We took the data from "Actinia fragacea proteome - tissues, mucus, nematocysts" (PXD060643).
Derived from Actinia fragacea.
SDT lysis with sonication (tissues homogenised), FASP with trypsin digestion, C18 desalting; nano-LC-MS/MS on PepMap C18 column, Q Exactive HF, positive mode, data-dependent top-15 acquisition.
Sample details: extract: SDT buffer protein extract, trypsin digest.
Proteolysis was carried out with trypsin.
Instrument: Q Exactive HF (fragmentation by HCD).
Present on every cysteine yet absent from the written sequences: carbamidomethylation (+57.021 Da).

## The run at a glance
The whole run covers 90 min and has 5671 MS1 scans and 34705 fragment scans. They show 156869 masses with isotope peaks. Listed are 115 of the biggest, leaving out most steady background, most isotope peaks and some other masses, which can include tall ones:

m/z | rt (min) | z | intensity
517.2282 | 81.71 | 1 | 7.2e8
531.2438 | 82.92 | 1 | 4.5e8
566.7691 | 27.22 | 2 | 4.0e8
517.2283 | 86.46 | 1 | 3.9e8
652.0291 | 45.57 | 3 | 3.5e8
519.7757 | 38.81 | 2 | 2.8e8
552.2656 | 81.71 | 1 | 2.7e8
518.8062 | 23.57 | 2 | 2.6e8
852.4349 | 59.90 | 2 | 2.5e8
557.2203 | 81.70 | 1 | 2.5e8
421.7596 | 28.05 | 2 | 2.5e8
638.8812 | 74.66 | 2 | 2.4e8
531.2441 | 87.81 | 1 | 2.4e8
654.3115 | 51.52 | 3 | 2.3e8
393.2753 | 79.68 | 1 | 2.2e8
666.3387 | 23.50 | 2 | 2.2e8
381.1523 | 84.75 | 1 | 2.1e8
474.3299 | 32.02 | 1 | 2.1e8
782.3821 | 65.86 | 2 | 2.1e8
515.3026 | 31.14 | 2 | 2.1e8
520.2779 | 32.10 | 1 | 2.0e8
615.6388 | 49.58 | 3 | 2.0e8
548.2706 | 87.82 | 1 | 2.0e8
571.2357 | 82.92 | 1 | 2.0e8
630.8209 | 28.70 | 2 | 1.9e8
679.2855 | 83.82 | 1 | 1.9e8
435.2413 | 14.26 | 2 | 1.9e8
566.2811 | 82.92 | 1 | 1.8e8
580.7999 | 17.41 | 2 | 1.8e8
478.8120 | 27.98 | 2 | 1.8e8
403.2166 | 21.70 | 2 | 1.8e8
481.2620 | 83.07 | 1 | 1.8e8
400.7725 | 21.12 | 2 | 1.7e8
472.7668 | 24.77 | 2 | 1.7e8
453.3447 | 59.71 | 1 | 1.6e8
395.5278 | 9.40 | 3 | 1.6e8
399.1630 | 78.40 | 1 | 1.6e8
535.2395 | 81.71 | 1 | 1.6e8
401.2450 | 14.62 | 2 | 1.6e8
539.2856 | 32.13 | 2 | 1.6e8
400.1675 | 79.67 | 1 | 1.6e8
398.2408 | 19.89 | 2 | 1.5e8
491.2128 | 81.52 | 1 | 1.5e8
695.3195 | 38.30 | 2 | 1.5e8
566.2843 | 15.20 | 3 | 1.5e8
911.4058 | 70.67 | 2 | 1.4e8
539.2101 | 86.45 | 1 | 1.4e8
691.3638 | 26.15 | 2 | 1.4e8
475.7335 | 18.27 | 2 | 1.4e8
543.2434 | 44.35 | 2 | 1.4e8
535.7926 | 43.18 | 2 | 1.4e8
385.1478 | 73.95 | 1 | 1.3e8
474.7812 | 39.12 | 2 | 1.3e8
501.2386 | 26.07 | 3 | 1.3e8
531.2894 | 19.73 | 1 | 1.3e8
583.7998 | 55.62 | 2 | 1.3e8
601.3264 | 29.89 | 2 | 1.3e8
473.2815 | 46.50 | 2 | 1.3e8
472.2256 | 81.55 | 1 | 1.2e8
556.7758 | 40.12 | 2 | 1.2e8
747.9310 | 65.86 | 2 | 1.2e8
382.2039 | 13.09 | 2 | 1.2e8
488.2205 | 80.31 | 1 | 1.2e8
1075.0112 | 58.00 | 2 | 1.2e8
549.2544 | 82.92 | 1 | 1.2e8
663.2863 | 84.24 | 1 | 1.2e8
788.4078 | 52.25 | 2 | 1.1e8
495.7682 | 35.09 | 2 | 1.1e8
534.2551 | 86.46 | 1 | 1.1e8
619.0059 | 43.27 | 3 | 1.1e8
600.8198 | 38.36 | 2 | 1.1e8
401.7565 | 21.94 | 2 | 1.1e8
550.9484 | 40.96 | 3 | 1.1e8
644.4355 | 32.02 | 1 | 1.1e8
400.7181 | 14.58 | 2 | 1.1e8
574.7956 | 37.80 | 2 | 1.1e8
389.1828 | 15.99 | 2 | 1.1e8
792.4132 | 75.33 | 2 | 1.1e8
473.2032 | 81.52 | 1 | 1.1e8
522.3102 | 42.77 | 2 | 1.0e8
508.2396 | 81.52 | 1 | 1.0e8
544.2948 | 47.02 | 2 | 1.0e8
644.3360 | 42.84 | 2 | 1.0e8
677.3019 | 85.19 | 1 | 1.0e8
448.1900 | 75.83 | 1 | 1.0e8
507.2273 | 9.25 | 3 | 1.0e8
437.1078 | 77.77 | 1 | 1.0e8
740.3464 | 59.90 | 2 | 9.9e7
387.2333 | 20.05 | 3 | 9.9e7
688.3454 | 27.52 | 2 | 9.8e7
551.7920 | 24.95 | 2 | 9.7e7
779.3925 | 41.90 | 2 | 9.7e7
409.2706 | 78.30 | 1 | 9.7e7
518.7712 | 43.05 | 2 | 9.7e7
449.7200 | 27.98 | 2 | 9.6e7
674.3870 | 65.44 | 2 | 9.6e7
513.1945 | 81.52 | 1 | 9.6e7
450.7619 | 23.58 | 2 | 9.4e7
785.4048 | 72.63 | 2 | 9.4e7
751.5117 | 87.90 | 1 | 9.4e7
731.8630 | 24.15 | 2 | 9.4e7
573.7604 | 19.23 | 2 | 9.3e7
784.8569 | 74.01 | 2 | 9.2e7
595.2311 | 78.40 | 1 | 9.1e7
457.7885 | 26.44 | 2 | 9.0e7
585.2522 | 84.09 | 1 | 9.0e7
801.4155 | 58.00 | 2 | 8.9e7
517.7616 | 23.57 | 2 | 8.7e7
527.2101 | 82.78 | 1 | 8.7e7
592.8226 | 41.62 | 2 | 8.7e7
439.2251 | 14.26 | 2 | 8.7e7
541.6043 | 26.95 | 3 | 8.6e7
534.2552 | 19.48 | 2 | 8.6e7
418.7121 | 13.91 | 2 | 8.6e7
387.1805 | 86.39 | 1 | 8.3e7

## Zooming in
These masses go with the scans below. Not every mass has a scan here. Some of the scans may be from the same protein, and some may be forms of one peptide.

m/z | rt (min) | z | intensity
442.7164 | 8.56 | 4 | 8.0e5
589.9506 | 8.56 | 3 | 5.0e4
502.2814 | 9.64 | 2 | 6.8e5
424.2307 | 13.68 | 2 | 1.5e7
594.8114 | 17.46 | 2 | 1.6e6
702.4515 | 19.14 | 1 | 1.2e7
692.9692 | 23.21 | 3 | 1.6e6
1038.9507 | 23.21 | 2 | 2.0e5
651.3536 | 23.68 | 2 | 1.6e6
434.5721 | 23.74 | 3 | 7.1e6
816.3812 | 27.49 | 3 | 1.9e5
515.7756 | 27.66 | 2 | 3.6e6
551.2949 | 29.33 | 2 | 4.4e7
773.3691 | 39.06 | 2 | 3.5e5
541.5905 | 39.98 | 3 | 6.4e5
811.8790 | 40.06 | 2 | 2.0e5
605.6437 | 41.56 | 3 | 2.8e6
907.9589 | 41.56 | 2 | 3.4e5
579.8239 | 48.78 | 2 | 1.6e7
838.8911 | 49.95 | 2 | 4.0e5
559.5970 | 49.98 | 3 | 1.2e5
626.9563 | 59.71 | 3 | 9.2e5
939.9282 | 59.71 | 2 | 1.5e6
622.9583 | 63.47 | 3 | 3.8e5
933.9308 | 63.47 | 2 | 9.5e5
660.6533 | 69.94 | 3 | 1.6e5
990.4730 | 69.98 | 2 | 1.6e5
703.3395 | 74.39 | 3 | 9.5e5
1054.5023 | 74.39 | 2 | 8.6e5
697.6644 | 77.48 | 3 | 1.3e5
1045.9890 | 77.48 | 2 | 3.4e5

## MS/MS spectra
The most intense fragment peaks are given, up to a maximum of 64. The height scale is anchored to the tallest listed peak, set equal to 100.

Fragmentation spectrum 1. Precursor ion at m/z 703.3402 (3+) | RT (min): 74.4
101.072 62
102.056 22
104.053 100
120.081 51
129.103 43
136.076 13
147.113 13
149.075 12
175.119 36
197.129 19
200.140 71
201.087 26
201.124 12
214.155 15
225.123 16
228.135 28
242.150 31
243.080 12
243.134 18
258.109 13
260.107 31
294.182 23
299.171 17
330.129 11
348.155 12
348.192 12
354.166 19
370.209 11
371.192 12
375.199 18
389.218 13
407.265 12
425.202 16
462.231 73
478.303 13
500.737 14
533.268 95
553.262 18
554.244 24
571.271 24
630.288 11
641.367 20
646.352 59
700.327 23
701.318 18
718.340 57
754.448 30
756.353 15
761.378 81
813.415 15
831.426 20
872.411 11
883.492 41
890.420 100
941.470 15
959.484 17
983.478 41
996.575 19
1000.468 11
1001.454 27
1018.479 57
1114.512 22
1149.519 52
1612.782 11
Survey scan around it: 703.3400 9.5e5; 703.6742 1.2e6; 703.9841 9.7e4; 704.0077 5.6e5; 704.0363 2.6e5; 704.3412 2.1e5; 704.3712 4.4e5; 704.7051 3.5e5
Annotation:
175.119,y1
375.199,y3
462.231,y4
533.268,y5
646.352,y6
761.378,y7
890.420,y8
1018.479,y9
1149.519,y10
242.150,b2
371.192,b3
571.271,b5
718.340,b6
831.426,b7
959.484,b8
872.411,y8-H2O
1000.468,y9-H2O
1001.454,y9-NH3
500.737,y9-H2O²⁺
630.288,y11-H2O²⁺
225.123,b2-NH3
354.166,b3-NH3
425.202,b4-NH3
553.262,b5-H2O
554.244,b5-NH3
700.327,b6-H2O
701.318,b6-NH3
813.415,b7-H2O
941.470,b8-H2O
101.072,a1
214.155,a2
201.087,int. EA
243.134,int. LE
258.109,int. QE
260.107,int. QM
330.129,int. EAE
348.155,int. AEF
389.218,int. FLQ
102.056,imm. E
104.053,imm. M
120.081,imm. F
Proposed peptide: QLEAEFLQMQEDLASAER - 99%

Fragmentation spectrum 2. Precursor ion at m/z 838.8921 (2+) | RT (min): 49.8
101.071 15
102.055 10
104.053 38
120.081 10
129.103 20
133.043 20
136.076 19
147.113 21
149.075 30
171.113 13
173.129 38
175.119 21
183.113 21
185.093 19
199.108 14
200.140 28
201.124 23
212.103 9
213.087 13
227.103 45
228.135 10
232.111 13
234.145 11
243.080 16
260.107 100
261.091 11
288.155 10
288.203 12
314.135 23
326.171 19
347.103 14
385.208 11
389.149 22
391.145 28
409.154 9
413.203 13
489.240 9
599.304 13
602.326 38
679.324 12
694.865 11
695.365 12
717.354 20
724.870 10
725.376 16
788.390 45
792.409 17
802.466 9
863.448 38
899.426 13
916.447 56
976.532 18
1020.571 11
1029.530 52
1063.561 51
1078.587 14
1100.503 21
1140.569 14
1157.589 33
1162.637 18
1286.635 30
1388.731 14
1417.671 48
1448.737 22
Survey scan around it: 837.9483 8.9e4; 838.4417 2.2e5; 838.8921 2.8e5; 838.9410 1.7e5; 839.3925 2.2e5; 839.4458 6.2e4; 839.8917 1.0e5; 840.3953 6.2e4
Annotation:
175.119,y1
489.240,y4
602.326,y5
717.354,y6
788.390,y7
916.447,y8
1029.530,y9
1157.589,y10
1286.635,y11
1417.671,y12
260.107,b2
391.145,b3
899.426,y8-NH3
1140.569,y10-NH3
243.080,b2-NH3
232.111,a2
200.140,int. LN-CO
228.135,int. LN
261.091,int. ME
389.149,int. QME
101.071,imm. Q
102.055,imm. E
104.053,imm. M
Proposed peptide: MQMEQLQADLNAER - 99%

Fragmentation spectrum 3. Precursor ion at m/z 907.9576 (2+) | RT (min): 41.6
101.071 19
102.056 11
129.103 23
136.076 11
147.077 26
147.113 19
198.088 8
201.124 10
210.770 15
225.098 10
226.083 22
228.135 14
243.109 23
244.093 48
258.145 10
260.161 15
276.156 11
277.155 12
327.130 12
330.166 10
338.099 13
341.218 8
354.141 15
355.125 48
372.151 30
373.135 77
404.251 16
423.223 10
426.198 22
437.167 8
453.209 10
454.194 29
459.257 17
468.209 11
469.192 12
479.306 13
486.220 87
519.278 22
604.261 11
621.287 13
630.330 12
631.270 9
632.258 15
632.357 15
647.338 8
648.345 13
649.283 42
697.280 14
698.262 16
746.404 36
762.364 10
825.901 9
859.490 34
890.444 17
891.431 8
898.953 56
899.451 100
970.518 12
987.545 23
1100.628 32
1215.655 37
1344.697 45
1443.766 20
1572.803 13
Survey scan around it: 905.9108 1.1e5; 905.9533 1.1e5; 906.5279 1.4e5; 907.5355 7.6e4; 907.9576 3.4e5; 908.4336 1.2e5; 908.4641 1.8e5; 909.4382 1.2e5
Annotation:
147.113,y1
276.156,y2
404.251,y3
519.278,y4
632.357,y5
746.404,y6
859.490,y7
987.545,y8
1100.628,y9
1215.655,y10
1344.697,y11
1443.766,y12
1572.803,y13
243.109,b2
372.151,b3
129.103,y1-H2O
258.145,y2-H2O
970.518,y8-NH3
225.098,b2-H2O
226.083,b2-NH3
354.141,b3-H2O
355.125,b3-NH3
453.209,b4-H2O
454.194,b4-NH3
697.280,b6-H2O
698.262,b6-NH3
825.901,b14-H2O²⁺
101.071,a1
898.953,precursor-H2O²⁺
899.451,precursor-NH3²⁺
228.135,int. LN
244.093,int. NE
341.218,int. LNL
486.220,int. EDLQ
102.056,imm. E
Proposed peptide: QNEVEDLQLNLDKEK - 99%

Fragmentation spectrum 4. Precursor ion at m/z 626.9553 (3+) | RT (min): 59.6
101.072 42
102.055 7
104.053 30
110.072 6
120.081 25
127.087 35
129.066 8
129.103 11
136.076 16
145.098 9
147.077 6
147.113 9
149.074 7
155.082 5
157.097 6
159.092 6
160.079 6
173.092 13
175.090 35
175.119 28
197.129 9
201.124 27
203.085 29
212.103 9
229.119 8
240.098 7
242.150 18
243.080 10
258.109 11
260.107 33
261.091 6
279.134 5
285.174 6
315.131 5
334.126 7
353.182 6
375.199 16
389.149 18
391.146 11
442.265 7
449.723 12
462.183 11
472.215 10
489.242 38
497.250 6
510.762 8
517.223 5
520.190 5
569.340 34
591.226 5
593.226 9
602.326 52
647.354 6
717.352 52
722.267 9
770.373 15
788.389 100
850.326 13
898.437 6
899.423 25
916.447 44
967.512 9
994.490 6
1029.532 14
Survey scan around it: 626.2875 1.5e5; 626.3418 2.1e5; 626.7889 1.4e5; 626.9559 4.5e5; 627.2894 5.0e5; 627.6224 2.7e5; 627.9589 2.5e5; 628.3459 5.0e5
Against scan 2, this peptide measures about 202.07 Da heavier. The peaks in common include that scan's y1, y4, y5, y6, y7, y8 and y9. Shifted by that mass: scan 2's b2 to 462.183 (b4 here), b3 to 593.226 (b5 here).
Annotation:
175.119,y1
375.199,y3
489.242,y4
602.326,y5
717.352,y6
788.389,y7
916.447,y8
1029.532,y9
203.085,b2
334.126,b3
462.183,b4
593.226,b5
722.267,b6
850.326,b7
472.215,y4-NH3
770.373,y7-H2O
898.437,y8-H2O
899.423,y8-NH3
449.723,y8-H2O²⁺
175.090,a2
201.124,int. DL-CO
229.119,int. DL
240.098,int. EQ-H2O
242.150,int. QL
243.080,int. ME-H2O
258.109,int. EQ
260.107,int. MQ
261.091,int. ME
315.131,int. QAD
389.149,int. QME
391.146,int. MMQ
520.190,int. MQME
101.072,imm. Q
102.055,imm. E
104.053,imm. M
Proposed peptide: AMMQMEQLQADLNAER - 99%

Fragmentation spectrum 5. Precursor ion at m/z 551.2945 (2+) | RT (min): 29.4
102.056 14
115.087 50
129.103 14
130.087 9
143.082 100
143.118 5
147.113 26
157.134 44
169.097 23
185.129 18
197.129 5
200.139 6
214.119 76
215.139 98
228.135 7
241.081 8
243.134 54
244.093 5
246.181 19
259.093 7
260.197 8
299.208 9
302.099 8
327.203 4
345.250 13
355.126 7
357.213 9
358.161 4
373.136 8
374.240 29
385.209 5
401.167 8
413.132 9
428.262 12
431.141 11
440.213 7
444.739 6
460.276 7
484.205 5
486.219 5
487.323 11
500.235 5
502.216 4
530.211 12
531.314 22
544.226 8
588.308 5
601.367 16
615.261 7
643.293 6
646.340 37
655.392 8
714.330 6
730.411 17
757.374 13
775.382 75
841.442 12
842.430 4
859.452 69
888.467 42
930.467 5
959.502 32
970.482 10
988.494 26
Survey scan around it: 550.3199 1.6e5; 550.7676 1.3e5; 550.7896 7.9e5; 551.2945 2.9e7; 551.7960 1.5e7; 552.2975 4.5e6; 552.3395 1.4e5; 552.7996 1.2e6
Annotation:
147.113,y1
246.181,y2
345.250,y3
460.276,y4
531.314,y5
646.340,y6
775.382,y7
888.467,y8
444.739,y8²⁺
959.502,y9
143.082,b2
214.119,b3
327.203,b4
129.103,y1-H2O
130.087,y1-NH3
757.374,y7-H2O
115.087,a2
299.208,a4
157.134,int. AL-CO
185.129,int. AL
215.139,int. LE-CO
243.134,int. LE
302.099,int. DAD
358.161,int. LED
385.209,int. AALE
401.167,int. DADV
431.141,int. EDAD
102.056,imm. E
Proposed peptide: AAALEDADVVK - 99%

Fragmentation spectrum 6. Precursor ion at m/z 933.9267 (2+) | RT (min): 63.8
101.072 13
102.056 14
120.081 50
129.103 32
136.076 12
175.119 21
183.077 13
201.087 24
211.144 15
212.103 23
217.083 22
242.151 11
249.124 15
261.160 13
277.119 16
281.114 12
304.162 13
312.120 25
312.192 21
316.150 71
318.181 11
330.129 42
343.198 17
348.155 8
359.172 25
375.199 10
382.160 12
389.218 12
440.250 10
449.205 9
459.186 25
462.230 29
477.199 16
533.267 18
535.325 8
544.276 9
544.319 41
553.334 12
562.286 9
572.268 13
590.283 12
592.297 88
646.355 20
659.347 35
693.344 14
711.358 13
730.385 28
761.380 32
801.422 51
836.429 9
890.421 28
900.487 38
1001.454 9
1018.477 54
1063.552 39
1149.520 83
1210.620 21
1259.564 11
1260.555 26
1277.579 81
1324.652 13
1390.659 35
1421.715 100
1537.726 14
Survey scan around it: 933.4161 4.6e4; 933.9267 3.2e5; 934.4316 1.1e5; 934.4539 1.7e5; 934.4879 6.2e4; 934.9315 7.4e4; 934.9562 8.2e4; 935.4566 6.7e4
Against scan 1, the neutral mass is about 241.16 Da lighter. Recurring here: scan 1's y3, y4, y5, y6, y7, y8, y9 and y10.
Annotation:
175.119,y1
304.162,y2
375.199,y3
462.230,y4
533.267,y5
646.355,y6
761.380,y7
890.421,y8
1018.477,y9
1149.520,y10
1277.579,y11
1390.659,y12
1537.726,y13
201.087,b2
330.129,b3
477.199,b4
590.283,b5
1001.454,y9-NH3
1259.564,y11-H2O
1260.555,y11-NH3
183.077,b2-H2O
312.120,b3-H2O
459.186,b4-H2O
572.268,b5-H2O
102.056,a1
449.205,a4
562.286,a5
242.151,int. LQ
249.124,int. EF-CO
261.160,int. FL
277.119,int. EF
343.198,int. LASA
348.155,int. AEF
389.218,int. FLQ
101.072,imm. Q
120.081,imm. F
Proposed peptide: EAEFLQMQEDLASAER - 99%

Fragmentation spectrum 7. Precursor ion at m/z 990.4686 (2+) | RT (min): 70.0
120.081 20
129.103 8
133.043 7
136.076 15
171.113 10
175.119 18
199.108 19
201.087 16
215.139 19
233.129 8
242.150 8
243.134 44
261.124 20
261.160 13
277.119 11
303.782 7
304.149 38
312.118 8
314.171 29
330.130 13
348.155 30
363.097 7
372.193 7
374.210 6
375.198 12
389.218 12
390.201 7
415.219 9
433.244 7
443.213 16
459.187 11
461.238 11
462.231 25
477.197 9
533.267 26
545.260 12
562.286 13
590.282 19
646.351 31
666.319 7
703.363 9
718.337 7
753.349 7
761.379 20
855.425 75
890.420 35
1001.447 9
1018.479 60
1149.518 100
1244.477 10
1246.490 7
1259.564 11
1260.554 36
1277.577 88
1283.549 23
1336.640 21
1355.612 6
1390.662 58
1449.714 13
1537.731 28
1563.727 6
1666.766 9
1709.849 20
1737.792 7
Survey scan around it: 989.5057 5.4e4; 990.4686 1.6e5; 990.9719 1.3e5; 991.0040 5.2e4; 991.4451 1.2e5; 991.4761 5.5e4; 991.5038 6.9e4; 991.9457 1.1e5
Against scan 6, the neutral mass is about 113.08 Da heavier. Recurring here: scan 6's y6, y7, y8, y9, y10, y11, y12 and y13. Shifted by that mass: scan 6's b2 to 314.171 (b3 here), b3 to 443.213 (b4 here), b4 to 590.282 (b5 here), b5 to 703.363 (b6 here).
Annotation:
175.119,y1
375.198,y3
462.231,y4
533.267,y5
646.351,y6
761.379,y7
890.420,y8
1018.479,y9
1149.518,y10
1277.577,y11
1390.662,y12
1537.731,y13
1666.766,y14
243.134,b2
314.171,b3
443.213,b4
590.282,b5
703.363,b6
1001.447,y9-NH3
1259.564,y11-H2O
1260.554,y11-NH3
215.139,a2
415.219,a4
562.286,a5
201.087,int. EA
242.150,int. LQ
261.160,int. FL
277.119,int. EF
312.118,int. EAE-H2O
330.130,int. EAE
348.155,int. AEF
372.193,int. EFL-H2O
389.218,int. FLQ
390.201,int. EFL
461.238,int. AEFL
477.197,int. EAEF
120.081,imm. F
Proposed peptide: LEAEFLQMQEDLASAER - 99%

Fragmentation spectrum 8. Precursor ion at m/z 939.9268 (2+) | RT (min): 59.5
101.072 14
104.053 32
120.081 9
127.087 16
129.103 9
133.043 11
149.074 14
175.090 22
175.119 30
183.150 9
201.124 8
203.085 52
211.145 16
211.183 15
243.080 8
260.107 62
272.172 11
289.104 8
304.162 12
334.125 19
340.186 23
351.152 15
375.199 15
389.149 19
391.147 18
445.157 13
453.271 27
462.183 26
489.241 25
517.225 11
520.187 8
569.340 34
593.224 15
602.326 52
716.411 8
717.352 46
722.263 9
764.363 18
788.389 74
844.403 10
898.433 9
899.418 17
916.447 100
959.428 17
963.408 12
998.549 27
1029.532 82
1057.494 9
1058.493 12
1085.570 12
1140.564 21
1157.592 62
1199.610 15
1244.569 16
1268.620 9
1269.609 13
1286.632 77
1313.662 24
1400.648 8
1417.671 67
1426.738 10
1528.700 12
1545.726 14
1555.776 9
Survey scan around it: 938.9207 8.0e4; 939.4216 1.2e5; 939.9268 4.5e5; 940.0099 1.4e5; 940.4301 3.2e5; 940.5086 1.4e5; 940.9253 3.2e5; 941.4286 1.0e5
The same neutral mass as scan 4, in a different charge state and at about the same time. Recurring here: that scan's y1, y3, y4, y5, y6, y7, y8 and y9.
Annotation:
175.119,y1
304.162,y2
375.199,y3
489.241,y4
602.326,y5
717.352,y6
788.389,y7
916.447,y8
1029.532,y9
1157.592,y10
1286.632,y11
1417.671,y12
1545.726,y13
203.085,b2
334.125,b3
462.183,b4
593.224,b5
722.263,b6
963.408,b8
898.433,y8-H2O
899.418,y8-NH3
1140.564,y10-NH3
1268.620,y11-H2O
1269.609,y11-NH3
1400.648,y12-NH3
1528.700,y13-NH3
764.363,y13-H2O²⁺
445.157,b4-NH3
175.090,a2
260.107,int. MQ
389.149,int. QME
391.147,int. MMQ
520.187,int. MQME
101.072,imm. Q
104.053,imm. M
Proposed peptide: AMMQMEQLQADLNAER - 99%

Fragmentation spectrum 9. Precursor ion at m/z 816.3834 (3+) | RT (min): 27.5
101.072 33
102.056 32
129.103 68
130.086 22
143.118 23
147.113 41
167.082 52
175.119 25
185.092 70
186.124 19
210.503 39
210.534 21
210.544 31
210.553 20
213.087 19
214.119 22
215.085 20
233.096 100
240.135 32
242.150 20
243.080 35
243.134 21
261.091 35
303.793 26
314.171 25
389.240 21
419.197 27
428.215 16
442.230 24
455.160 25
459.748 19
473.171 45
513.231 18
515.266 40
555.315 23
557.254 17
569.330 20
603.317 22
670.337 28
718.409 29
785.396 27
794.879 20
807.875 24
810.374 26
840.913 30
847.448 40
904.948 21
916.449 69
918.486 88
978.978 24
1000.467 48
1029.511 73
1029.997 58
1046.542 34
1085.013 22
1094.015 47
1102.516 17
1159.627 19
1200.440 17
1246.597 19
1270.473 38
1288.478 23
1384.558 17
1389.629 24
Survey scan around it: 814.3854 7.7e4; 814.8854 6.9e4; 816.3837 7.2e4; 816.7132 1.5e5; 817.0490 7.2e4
Annotation:
147.113,y1
389.240,y3
718.409,y6
847.448,y7
918.486,y8
459.748,y8²⁺
1046.542,y9
1159.627,y10
785.396,y14²⁺
978.978,y17²⁺
1029.511,y18²⁺
1094.015,y19²⁺
261.091,b2
1288.478,b11
129.103,y1-H2O
130.086,y1-NH3
515.266,y9-NH3²⁺
840.913,y15-NH3²⁺
904.948,y16-NH3²⁺
1085.013,y19-H2O²⁺
243.080,b2-H2O
473.171,b4-H2O
1200.440,b10-NH3
1270.473,b11-H2O
1384.558,b12-NH3
102.056,a1
233.096,a2
810.374,precursor-H2O³⁺
242.150,int. LQ
243.134,int. LE
428.215,int. DALQ
442.230,int. LQAE
101.072,imm. Q
Proposed peptide: EMETMQQHSDALQAENSKLEK - 99%

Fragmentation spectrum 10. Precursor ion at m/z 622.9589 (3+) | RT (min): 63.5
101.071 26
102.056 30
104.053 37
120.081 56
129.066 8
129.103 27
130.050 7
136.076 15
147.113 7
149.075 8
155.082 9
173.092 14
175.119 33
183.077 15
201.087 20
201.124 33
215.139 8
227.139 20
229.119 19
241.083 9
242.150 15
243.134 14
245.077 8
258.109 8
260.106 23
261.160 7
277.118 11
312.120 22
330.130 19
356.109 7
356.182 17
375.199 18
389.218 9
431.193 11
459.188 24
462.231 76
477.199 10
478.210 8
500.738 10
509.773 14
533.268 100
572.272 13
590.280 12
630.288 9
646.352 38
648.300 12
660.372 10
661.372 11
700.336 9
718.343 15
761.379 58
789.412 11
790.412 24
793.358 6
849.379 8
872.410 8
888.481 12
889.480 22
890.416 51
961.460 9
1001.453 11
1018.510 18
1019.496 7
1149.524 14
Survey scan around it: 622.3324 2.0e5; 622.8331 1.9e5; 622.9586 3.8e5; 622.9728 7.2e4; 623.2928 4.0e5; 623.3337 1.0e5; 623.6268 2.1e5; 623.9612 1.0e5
Same neutral mass as scan 6, in a different charge state and at about the same time. Shared peaks include that scan's y1, y3, y4, y5, y6, y7, y8 and y10.
Annotation:
175.119,y1
375.199,y3
462.231,y4
533.268,y5
646.352,y6
761.379,y7
890.416,y8
1149.524,y10
201.087,b2
330.130,b3
477.199,b4
590.280,b5
718.343,b6
849.379,b7
872.410,y8-H2O
1001.453,y9-NH3
500.738,y9-H2O²⁺
630.288,y11-H2O²⁺
183.077,b2-H2O
312.120,b3-H2O
459.188,b4-H2O
572.272,b5-H2O
700.336,b6-H2O
102.056,a1
173.092,a2
201.124,int. DL-CO
229.119,int. DL
242.150,int. LQ
245.077,int. ED
258.109,int. QE
260.106,int. QM
261.160,int. FL
277.118,int. EF
389.218,int. FLQ
101.071,imm. Q
104.053,imm. M
120.081,imm. F
Proposed peptide: EAEFLQMQEDLASAER - 99%

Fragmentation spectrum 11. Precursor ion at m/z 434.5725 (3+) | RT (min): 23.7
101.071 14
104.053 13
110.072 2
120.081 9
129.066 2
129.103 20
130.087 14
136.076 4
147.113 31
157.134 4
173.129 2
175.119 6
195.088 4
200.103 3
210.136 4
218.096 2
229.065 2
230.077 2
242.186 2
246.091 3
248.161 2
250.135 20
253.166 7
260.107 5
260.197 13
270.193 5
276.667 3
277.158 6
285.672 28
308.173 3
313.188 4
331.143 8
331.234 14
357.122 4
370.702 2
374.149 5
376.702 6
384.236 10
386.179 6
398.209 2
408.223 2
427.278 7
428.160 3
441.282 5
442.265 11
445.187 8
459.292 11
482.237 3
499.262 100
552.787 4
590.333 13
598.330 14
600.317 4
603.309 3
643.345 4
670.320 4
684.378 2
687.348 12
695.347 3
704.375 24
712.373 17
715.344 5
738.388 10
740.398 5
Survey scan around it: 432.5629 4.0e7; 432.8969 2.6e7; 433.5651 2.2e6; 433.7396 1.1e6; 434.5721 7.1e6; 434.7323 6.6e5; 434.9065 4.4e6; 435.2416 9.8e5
Annotation:
147.113,y1
260.197,y2
331.234,y3
459.292,y4
590.333,y5
704.375,y6
270.193,b2
384.236,b3
499.262,b4
250.135,b4²⁺
598.330,b5
712.373,b6
129.103,y1-H2O
130.087,y1-NH3
242.186,y2-H2O
441.282,y4-H2O
442.265,y4-NH3
687.348,y6-NH3
253.166,b2-NH3
482.237,b4-NH3
695.347,b6-NH3
684.378,a6
200.103,int. QA
218.096,int. NM-CO
230.077,int. ND
246.091,int. NM
260.107,int. MQ
313.188,int. QAL
331.143,int. MQA
374.149,int. NMQ
386.179,int. RND
445.187,int. NMQA
101.071,imm. Q
104.053,imm. M
Proposed peptide: LRNDVNMQALK - 99%

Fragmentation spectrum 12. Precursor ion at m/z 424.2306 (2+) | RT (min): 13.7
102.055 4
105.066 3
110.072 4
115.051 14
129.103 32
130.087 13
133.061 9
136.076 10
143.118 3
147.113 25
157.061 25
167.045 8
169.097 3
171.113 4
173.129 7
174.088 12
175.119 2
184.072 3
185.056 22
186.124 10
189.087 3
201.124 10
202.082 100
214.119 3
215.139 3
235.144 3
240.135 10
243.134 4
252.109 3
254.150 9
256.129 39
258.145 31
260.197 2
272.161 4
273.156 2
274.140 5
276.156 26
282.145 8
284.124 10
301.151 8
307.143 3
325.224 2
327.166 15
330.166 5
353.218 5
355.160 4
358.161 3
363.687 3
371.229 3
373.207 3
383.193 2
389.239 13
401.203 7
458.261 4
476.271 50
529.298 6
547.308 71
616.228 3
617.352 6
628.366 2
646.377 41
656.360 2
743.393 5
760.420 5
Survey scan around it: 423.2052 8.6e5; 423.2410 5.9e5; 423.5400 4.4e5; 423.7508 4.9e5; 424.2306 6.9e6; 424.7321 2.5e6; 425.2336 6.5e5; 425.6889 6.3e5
Annotation:
147.113,y1
276.156,y2
389.239,y3
476.271,y4
547.308,y5
646.377,y6
760.420,y7
202.082,b2
301.151,b3
129.103,y1-H2O
130.087,y1-NH3
258.145,y2-H2O
371.229,y3-H2O
458.261,y4-H2O
529.298,y5-H2O
628.366,y6-H2O
743.393,y7-NH3
184.072,b2-H2O
185.056,b2-NH3
284.124,b3-NH3
355.160,b4-NH3
174.088,a2
273.156,a3
143.118,int. VA-CO
171.113,int. VA
173.129,int. SL-CO
186.124,int. NV-CO
201.124,int. SL
214.119,int. NV
215.139,int. LE-CO
243.134,int. LE
254.150,int. ASL-H2O
272.161,int. ASL
330.166,int. SLE
401.203,int. ASLE
102.055,imm. E
Proposed peptide: SNVASLEK - 99%

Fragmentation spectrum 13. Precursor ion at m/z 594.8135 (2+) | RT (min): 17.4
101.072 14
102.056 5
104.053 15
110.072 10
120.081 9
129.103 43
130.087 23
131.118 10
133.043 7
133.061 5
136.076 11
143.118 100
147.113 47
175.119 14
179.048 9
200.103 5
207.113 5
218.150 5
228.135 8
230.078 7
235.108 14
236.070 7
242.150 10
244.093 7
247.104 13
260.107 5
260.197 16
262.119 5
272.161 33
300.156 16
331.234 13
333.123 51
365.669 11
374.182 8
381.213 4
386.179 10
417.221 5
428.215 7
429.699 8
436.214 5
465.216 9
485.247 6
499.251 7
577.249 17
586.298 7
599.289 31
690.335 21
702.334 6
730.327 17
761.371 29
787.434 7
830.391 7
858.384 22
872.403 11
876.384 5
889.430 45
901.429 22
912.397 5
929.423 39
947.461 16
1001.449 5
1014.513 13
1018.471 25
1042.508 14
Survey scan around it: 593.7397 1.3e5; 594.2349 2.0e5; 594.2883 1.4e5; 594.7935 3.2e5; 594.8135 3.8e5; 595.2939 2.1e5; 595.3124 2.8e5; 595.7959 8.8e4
Compared with scan 11, this peptide measures about 113.08 Da lighter. Shared peaks include that scan's y1, y2 and y3. Shifted by that mass: scan 11's b4 to 386.179 (b3 here), b5 to 485.247 (b4 here), b6 to 599.289 (b5 here).
Annotation:
147.113,y1
260.197,y2
331.234,y3
386.179,b3
485.247,b4
599.289,b5
730.327,b6
365.669,b6²⁺
858.384,b7
429.699,b7²⁺
929.423,b8
465.216,b8²⁺
1042.508,b9
129.103,y1-H2O
130.087,y1-NH3
1014.513,y9-H2O
912.397,b8-NH3
702.334,a6
830.391,a7
901.429,a8
586.298,precursor-NH3²⁺
101.072,imm. Q
104.053,imm. M
Proposed peptide: RNDVNMQALK - 99%

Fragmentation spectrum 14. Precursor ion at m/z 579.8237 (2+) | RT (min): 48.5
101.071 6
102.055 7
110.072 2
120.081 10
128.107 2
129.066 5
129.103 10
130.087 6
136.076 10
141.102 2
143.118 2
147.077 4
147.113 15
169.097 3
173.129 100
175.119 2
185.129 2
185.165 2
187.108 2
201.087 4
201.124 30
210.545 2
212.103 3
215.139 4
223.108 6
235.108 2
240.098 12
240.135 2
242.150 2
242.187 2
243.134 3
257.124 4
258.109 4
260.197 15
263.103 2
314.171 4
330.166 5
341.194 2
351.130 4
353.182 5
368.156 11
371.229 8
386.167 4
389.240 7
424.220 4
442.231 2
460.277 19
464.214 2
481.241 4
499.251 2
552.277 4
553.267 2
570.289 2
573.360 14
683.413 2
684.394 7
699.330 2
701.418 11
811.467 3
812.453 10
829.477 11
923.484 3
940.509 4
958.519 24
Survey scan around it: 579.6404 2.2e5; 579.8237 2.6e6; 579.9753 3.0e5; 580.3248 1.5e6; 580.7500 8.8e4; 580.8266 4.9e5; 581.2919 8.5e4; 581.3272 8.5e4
Annotation:
147.113,y1
260.197,y2
389.240,y3
460.277,y4
573.360,y5
701.418,y6
829.477,y7
958.519,y8
201.124,b2
330.166,b3
129.103,y1-H2O
130.087,y1-NH3
242.187,y2-H2O
371.229,y3-H2O
683.413,y6-H2O
684.394,y6-NH3
811.467,y7-H2O
812.453,y7-NH3
940.509,y8-H2O
173.129,a2
185.129,int. LA
201.087,int. AE
215.139,int. LE-CO
240.098,int. EQ-H2O
242.150,int. QL
243.134,int. LE
257.124,int. QQ
258.109,int. EQ
314.171,int. LAE
368.156,int. EQQ-H2O
386.167,int. EQQ
442.231,int. QLAE
499.251,int. LEQQ
101.071,imm. Q
102.055,imm. E
Proposed peptide: SLEQQLAELK - 99%

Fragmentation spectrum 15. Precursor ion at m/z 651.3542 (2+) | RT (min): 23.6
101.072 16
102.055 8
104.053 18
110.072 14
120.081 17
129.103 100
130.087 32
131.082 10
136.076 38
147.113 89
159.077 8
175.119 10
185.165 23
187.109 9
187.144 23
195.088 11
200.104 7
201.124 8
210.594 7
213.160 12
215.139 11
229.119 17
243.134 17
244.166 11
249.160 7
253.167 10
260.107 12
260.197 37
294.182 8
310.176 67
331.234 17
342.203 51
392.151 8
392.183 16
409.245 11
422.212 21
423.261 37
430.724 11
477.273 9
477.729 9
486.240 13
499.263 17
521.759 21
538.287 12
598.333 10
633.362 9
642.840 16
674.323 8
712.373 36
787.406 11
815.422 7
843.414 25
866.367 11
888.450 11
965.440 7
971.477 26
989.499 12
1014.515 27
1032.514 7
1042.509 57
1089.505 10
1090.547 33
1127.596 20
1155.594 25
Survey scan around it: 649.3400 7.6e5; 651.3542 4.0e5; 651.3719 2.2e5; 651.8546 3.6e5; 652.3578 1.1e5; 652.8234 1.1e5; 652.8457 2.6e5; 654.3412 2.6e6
The same neutral mass as scan 11, in a different charge state and at about the same time. Shared peaks include that scan's b4, b5, b6, y1, y2 and y3.
Annotation:
147.113,y1
260.197,y2
331.234,y3
1032.514,y9
499.263,b4
598.333,b5
712.373,b6
843.414,b7
422.212,b7²⁺
971.477,b8
486.240,b8²⁺
1042.509,b9
521.759,b9²⁺
1155.594,b10
129.103,y1-H2O
130.087,y1-NH3
253.167,b2-NH3
477.729,b8-NH3²⁺
815.422,a7
1014.515,a9
1127.596,a10
642.840,precursor-NH3²⁺
200.104,int. QA
260.107,int. MQ
101.072,imm. Q
104.053,imm. M
Proposed peptide: LRNDVNMQALK - 99%

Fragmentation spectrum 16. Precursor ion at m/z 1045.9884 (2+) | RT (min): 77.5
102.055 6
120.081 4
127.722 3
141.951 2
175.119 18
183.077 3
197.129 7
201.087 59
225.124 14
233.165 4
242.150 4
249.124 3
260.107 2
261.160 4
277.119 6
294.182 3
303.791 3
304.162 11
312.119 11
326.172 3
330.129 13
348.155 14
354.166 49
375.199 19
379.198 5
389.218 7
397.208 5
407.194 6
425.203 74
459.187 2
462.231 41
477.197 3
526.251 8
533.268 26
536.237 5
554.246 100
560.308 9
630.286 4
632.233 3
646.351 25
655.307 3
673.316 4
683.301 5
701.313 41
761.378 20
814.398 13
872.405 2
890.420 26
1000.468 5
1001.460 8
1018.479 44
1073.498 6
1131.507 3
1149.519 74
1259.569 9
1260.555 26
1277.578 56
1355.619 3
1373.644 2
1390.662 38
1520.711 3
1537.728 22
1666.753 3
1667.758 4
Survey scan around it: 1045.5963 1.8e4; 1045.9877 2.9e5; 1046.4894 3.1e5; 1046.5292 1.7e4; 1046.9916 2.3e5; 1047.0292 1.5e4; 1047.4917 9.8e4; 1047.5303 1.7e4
Relative to scan 1, this peptide measures about 17.04 Da lighter. Recurring here: that scan's y3, y4, y5, y6, y7, y8, y9 and y10. Moved by the same mass: scan 1's b5 to 554.246, b6 to 701.313, b7 to 814.398.
Annotation:
175.119,y1
304.162,y2
375.199,y3
462.231,y4
533.268,y5
646.351,y6
761.378,y7
890.420,y8
1018.479,y9
1149.519,y10
1277.578,y11
1390.662,y12
1537.728,y13
225.124,b2
354.166,b3
425.203,b4
554.246,b5
701.313,b6
814.398,b7
1073.498,b9
872.405,y8-H2O
1000.468,y9-H2O
1001.460,y9-NH3
1131.507,y10-H2O
1259.569,y11-H2O
1260.555,y11-NH3
630.286,y11-H2O²⁺
1373.644,y12-NH3
1520.711,y13-NH3
407.194,b4-H2O
536.237,b5-H2O
683.301,b6-H2O
197.129,a2
326.172,a3
397.208,a4
526.251,a5
673.316,a6
183.077,int. EA-H2O
201.087,int. EA
233.165,int. FL-CO
242.150,int. LQ
249.124,int. EF-CO
260.107,int. QM
261.160,int. FL
277.119,int. EF
312.119,int. EAE-H2O
330.129,int. EAE
348.155,int. AEF
389.218,int. FLQ
477.197,int. EAEF
102.055,imm. E
120.081,imm. F
Proposed peptide: [Gln->pyro-Glu]-QLEAEFLQMQEDLASAER - 99%

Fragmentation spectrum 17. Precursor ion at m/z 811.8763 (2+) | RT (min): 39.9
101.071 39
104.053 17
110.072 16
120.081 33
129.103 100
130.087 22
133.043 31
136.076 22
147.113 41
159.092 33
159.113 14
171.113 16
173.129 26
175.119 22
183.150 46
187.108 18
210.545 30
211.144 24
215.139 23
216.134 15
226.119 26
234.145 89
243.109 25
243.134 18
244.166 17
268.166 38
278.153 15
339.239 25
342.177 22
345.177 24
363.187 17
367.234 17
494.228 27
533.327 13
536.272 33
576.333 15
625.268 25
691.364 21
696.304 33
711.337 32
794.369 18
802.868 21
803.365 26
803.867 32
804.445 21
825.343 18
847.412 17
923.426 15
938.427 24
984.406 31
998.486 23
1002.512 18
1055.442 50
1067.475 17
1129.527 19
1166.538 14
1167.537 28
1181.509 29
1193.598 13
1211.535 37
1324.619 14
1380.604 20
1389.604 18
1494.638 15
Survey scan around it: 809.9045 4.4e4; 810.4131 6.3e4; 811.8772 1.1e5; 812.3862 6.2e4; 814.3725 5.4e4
Annotation:
147.113,y1
234.145,y2
363.187,y3
494.228,y4
625.268,y5
696.304,y6
825.343,y7
938.427,y8
1067.475,y9
1181.509,y10
1380.604,y12
1494.638,y13
998.486,b9
1129.527,b10
1389.604,b12
129.103,y1-H2O
130.087,y1-NH3
216.134,y2-H2O
345.177,y3-H2O
226.119,b2-NH3
802.868,precursor-H2O²⁺
803.365,precursor-NH3²⁺
101.071,imm. Q
104.053,imm. M
803.867,precursor-NH3²⁺+i
Proposed peptide: KNAQNELEAMMESK - 90%

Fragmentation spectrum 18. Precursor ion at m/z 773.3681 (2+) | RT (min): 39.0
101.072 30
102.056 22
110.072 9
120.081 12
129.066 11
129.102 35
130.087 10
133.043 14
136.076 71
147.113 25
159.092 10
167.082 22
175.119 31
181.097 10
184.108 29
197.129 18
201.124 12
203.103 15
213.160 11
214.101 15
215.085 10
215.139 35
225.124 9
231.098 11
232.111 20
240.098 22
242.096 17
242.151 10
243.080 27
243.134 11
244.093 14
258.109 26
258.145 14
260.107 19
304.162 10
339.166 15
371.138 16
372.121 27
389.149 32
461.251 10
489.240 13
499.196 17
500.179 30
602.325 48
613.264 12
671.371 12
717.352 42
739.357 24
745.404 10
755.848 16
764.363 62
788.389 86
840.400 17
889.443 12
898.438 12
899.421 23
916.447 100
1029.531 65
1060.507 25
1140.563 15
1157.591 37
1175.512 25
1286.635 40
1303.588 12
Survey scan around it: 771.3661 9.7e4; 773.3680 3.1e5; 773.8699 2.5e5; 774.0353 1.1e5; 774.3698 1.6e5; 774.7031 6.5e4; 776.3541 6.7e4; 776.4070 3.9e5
Relative to scan 2, this peptide measures about 131.05 Da lighter. Shared peaks include that scan's y4, y5, y6, y7, y8, y9, y10 and y11.
Annotation:
175.119,y1
304.162,y2
489.240,y4
602.325,y5
717.352,y6
788.389,y7
916.447,y8
1029.531,y9
1157.591,y10
1286.635,y11
260.107,b2
389.149,b3
898.438,y8-H2O
899.421,y8-NH3
1140.563,y10-NH3
242.096,b2-H2O
243.080,b2-NH3
371.138,b3-H2O
372.121,b3-NH3
499.196,b4-H2O
500.179,b4-NH3
613.264,b5-NH3
101.072,a1
232.111,a2
764.363,precursor-H2O²⁺
240.098,int. EQ-H2O
242.151,int. QL
258.109,int. EQ
102.056,imm. E
Proposed peptide: QMEQLQADLNAER - 99%

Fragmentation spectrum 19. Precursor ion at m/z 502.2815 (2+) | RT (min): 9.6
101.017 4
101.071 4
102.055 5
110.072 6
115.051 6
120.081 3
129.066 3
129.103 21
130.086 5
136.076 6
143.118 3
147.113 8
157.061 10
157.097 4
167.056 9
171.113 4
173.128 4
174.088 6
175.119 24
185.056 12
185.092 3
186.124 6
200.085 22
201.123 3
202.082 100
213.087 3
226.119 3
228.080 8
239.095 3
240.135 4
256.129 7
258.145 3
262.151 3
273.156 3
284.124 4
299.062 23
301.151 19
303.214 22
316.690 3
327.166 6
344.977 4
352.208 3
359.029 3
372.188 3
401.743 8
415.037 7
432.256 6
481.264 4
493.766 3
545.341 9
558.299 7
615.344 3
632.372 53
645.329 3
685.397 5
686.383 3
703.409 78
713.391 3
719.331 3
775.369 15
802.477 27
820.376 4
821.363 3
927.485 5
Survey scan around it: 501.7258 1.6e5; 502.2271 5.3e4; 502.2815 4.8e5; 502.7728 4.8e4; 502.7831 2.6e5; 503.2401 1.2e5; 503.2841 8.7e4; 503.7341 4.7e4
Relative to scan 12, the neutral mass is about 156.10 Da heavier. The peaks in common include that scan's b2 and b3. Shifted by that mass: that scan's y1 to 303.214 (y2 here), y2 to 432.256 (y3 here), y3 to 545.341 (y4 here), y4 to 632.372 (y5 here), y5 to 703.409 (y6 here).
Annotation:
175.119,y1
303.214,y2
432.256,y3
545.341,y4
632.372,y5
316.690,y5²⁺
703.409,y6
352.208,y6²⁺
802.477,y7
401.743,y7²⁺
202.082,b2
301.151,b3
372.188,b4
615.344,y5-NH3
685.397,y6-H2O
686.383,y6-NH3
185.056,b2-NH3
284.124,b3-NH3
174.088,a2
273.156,a3
493.766,precursor-NH3²⁺
143.118,int. VA-CO
171.113,int. VA
173.128,int. SL-CO
201.123,int. SL
240.135,int. EK-H2O
258.145,int. EK
102.055,imm. E
Proposed peptide: SNVASLEKR - 99%

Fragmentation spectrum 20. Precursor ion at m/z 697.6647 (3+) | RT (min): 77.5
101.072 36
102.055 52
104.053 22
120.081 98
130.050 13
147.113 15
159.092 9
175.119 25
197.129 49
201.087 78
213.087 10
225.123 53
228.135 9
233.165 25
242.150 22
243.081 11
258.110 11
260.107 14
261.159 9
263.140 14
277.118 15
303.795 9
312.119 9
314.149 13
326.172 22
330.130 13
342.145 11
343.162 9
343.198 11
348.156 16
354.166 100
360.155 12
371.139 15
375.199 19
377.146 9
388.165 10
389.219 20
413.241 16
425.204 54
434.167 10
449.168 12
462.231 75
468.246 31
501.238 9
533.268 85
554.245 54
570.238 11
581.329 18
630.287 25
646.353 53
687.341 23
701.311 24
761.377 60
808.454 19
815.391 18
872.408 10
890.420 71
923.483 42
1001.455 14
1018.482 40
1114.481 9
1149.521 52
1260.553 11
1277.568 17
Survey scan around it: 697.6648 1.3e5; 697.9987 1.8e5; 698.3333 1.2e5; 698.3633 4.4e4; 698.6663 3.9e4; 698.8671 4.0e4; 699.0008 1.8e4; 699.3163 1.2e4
The same neutral mass as scan 16, at another charge and at about the same time. Shared peaks include that scan's y4, y5, y6, y7, y8, y9, y10 and y11.
Annotation:
175.119,y1
375.199,y3
462.231,y4
533.268,y5
646.353,y6
761.377,y7
890.420,y8
1018.482,y9
1149.521,y10
1277.568,y11
225.123,b2
354.166,b3
425.204,b4
554.245,b5
701.311,b6
872.408,y8-H2O
1001.455,y9-NH3
1260.553,y11-NH3
630.287,y11-H2O²⁺
197.129,a2
326.172,a3
201.087,int. EA
233.165,int. FL-CO
242.150,int. LQ
258.110,int. QE
260.107,int. QM
261.159,int. FL
277.118,int. EF
312.119,int. EAE-H2O
330.130,int. EAE
343.198,int. LASA
348.156,int. AEF
388.165,int. QMQ
389.219,int. FLQ
101.072,imm. Q
102.055,imm. E
104.053,imm. M
120.081,imm. F
Proposed peptide: [Gln->pyro-Glu]-QLEAEFLQMQEDLASAER - 99%

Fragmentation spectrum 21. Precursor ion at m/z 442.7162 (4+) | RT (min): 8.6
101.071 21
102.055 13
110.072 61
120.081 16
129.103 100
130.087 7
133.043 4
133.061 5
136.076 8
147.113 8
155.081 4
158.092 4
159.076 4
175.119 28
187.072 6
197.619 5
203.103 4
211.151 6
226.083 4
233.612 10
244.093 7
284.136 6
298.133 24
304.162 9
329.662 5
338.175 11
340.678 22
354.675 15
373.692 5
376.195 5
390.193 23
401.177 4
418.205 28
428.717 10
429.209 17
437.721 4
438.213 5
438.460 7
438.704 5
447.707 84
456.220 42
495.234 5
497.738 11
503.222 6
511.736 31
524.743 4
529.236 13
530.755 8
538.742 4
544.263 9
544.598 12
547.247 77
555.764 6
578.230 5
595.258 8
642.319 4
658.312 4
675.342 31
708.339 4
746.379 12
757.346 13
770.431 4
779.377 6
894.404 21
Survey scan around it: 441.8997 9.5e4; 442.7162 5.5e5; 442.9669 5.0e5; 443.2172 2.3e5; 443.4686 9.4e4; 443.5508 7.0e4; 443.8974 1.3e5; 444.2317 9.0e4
Annotation:
175.119,y1
304.162,y2
418.205,y3
547.247,y4
675.342,y5
338.175,y5²⁺
746.379,y6
373.692,y6²⁺
437.721,y7²⁺
495.234,y8²⁺
530.755,y9²⁺
544.263,y14³⁺
233.612,b4²⁺
595.258,b5
298.133,b5²⁺
708.339,b6
354.675,b6²⁺
779.377,b7
390.193,b7²⁺
894.404,b8
447.707,b8²⁺
511.736,b9²⁺
158.092,y1-NH3
401.177,y3-NH3
529.236,y4-H2O
658.312,y5-NH3
329.662,y5-NH3²⁺
428.717,y7-H2O²⁺
429.209,y7-NH3²⁺
578.230,b5-NH3
438.704,b8-H2O²⁺
503.222,b9-NH3²⁺
538.742,b10-NH3²⁺
438.213,precursor-H2O⁴⁺
438.460,precursor-NH3⁴⁺
159.076,int. AD-CO
187.072,int. AD
244.093,int. DQ
101.071,imm. Q
102.055,imm. E
110.072,imm. H
544.598,y14³⁺+i
Proposed peptide: HGRDEIADQAKENER - 99%

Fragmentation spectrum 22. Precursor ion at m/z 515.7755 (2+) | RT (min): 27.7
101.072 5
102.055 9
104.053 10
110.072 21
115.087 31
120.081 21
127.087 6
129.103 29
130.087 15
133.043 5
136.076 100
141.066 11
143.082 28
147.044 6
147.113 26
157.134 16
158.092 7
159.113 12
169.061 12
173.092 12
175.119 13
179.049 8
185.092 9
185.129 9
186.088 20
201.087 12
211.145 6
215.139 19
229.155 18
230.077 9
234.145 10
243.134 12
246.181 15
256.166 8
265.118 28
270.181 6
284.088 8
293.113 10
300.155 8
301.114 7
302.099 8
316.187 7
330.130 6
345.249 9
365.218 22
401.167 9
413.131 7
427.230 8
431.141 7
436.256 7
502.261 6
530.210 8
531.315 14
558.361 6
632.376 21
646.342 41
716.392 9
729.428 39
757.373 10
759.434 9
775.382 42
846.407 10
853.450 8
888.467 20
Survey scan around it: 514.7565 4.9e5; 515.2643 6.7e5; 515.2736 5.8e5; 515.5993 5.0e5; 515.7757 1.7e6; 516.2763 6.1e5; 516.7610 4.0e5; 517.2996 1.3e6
Against scan 5, this peptide measures about 71.04 Da lighter. The peaks in common include scan 5's b2, y1, y2, y3, y5, y6, y7 and y8. Moved by the same mass: scan 5's b4 to 256.166 (b3 here).
Annotation:
147.113,y1
246.181,y2
345.249,y3
531.315,y5
646.342,y6
775.382,y7
888.467,y8
143.082,b2
256.166,b3
129.103,y1-H2O
130.087,y1-NH3
229.155,y2-NH3
757.373,y7-H2O
115.087,a2
302.099,int. DAD
401.167,int. DADV
431.141,int. EDAD
102.055,imm. E
Proposed peptide: AALEDADVVK - 99%

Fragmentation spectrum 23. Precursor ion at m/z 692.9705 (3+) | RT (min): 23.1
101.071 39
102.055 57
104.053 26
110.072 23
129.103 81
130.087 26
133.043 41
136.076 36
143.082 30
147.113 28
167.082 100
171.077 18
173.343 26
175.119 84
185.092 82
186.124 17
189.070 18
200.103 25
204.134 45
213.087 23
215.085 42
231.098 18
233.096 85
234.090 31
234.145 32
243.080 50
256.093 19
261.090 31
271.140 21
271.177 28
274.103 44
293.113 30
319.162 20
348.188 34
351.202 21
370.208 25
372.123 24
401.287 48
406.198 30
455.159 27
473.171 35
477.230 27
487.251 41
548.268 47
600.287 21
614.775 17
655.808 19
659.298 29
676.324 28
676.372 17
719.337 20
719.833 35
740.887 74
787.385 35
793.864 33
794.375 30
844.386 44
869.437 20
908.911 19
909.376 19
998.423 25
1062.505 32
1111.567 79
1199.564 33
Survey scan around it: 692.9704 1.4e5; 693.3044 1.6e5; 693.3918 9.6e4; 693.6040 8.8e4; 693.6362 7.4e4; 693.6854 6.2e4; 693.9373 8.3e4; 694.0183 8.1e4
Compared with scan 9, this peptide measures about 370.24 Da lighter. Shared peaks include scan 9's b2 and y1. Shifted by that mass, divided by the ion's charge: scan 9's y14²⁺ to 600.287 (y11²⁺ here), y17²⁺ to 793.864 (y14²⁺ here), y18²⁺ to 844.386 (y15²⁺ here), y19²⁺ to 908.911 (y16²⁺ here).
Annotation:
147.113,y1
234.145,y2
348.188,y3
477.230,y4
548.268,y5
676.324,y6
1062.505,y10
1199.564,y11
600.287,y11²⁺
793.864,y14²⁺
844.386,y15²⁺
908.911,y16²⁺
261.090,b2
129.103,y1-H2O
130.087,y1-NH3
659.298,y6-NH3
655.808,y12-NH3²⁺
719.337,y13-H2O²⁺
719.833,y13-NH3²⁺
243.080,b2-H2O
372.123,b3-H2O
473.171,b4-H2O
102.055,a1
233.096,a2
256.093,int. SDA-H2O
274.103,int. SDA
101.071,imm. Q
104.053,imm. M
110.072,imm. H
Proposed peptide: EMETMQQHSDALQAENSK - 99%

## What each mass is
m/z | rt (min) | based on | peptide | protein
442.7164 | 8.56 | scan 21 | HGRDEIADQAKENER | Myosin-10-like (A0A6P8J216)
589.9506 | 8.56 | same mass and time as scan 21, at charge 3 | HGRDEIADQAKENER | Myosin-10-like (A0A6P8J216)
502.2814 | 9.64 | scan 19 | SNVASLEKR | Myosin-10-like (A0A6P8J216)
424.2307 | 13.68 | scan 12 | SNVASLEK | Myosin-10-like (A0A6P8J216)
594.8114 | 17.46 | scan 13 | RNDVNMQALK | Myosin-10-like (A0A6P8J216)
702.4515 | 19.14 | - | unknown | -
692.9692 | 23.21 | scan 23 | EMETMQQHSDALQAENSK | Myosin-10-like (A0A6P8J216)
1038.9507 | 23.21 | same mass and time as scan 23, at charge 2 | EMETMQQHSDALQAENSK | Myosin-10-like (A0A6P8J216)
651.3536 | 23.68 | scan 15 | LRNDVNMQALK | Myosin-10-like (A0A6P8J216)
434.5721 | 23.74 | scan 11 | LRNDVNMQALK | Myosin-10-like (A0A6P8J216)
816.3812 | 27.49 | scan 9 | EMETMQQHSDALQAENSKLEK | Myosin-10-like (A0A6P8J216)
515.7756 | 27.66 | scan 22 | AALEDADVVK | Myosin-10-like (A0A6P8J216)
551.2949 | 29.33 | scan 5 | AAALEDADVVK | Myosin-10-like (A0A6P8J216)
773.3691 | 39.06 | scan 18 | QMEQLQADLNAER | Myosin-10-like (A0A6P8J216)
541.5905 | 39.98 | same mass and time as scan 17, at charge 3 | KNAQNELEAMMESK | Myosin-10-like (A0A6P8J216)
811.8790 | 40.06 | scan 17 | KNAQNELEAMMESK | Myosin-10-like (A0A6P8J216)
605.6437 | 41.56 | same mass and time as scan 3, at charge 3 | QNEVEDLQLNLDKEK | Myosin-10-like (A0A6P8J216)
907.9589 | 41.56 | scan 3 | QNEVEDLQLNLDKEK | Myosin-10-like (A0A6P8J216)
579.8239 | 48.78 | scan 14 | SLEQQLAELK | Myosin-10-like (A0A6P8J216)
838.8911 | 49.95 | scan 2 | MQMEQLQADLNAER | Myosin-10-like (A0A6P8J216)
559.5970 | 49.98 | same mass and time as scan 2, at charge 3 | MQMEQLQADLNAER | Myosin-10-like (A0A6P8J216)
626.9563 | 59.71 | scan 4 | AMMQMEQLQADLNAER | Myosin-10-like (A0A6P8J216)
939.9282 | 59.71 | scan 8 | AMMQMEQLQADLNAER | Myosin-10-like (A0A6P8J216)
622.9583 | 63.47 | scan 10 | EAEFLQMQEDLASAER | Myosin-10-like (A0A6P8J216)
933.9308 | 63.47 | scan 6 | EAEFLQMQEDLASAER | Myosin-10-like (A0A6P8J216)
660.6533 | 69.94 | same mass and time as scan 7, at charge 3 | LEAEFLQMQEDLASAER | Myosin-10-like (A0A6P8J216)
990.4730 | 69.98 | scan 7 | LEAEFLQMQEDLASAER | Myosin-10-like (A0A6P8J216)
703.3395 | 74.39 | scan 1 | QLEAEFLQMQEDLASAER | Myosin-10-like (A0A6P8J216)
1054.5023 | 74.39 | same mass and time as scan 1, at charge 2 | QLEAEFLQMQEDLASAER | Myosin-10-like (A0A6P8J216)
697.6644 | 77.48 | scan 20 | [Gln->pyro-Glu]-QLEAEFLQMQEDLASAER | Myosin-10-like (A0A6P8J216)
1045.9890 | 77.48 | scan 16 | [Gln->pyro-Glu]-QLEAEFLQMQEDLASAER | Myosin-10-like (A0A6P8J216)

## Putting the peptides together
- Scans 1, 2, 3, 4, 5, 6, 7, 8, 9, 10, 11, 12, 13, 14, 15, 16, 17, 18, 19, 20, 21, 22 and 23: 18 peptides of Myosin-10-like (LOC116307794, A0A6P8J216, Actinia tenebrosa). These scans cover residues 1372-1382, 1388-1408, 1414-1437, 1495-1508, 1524-1533, 1551-1561, 1654-1668, 1672-1689 and 1750-1765 of its 1961 residues.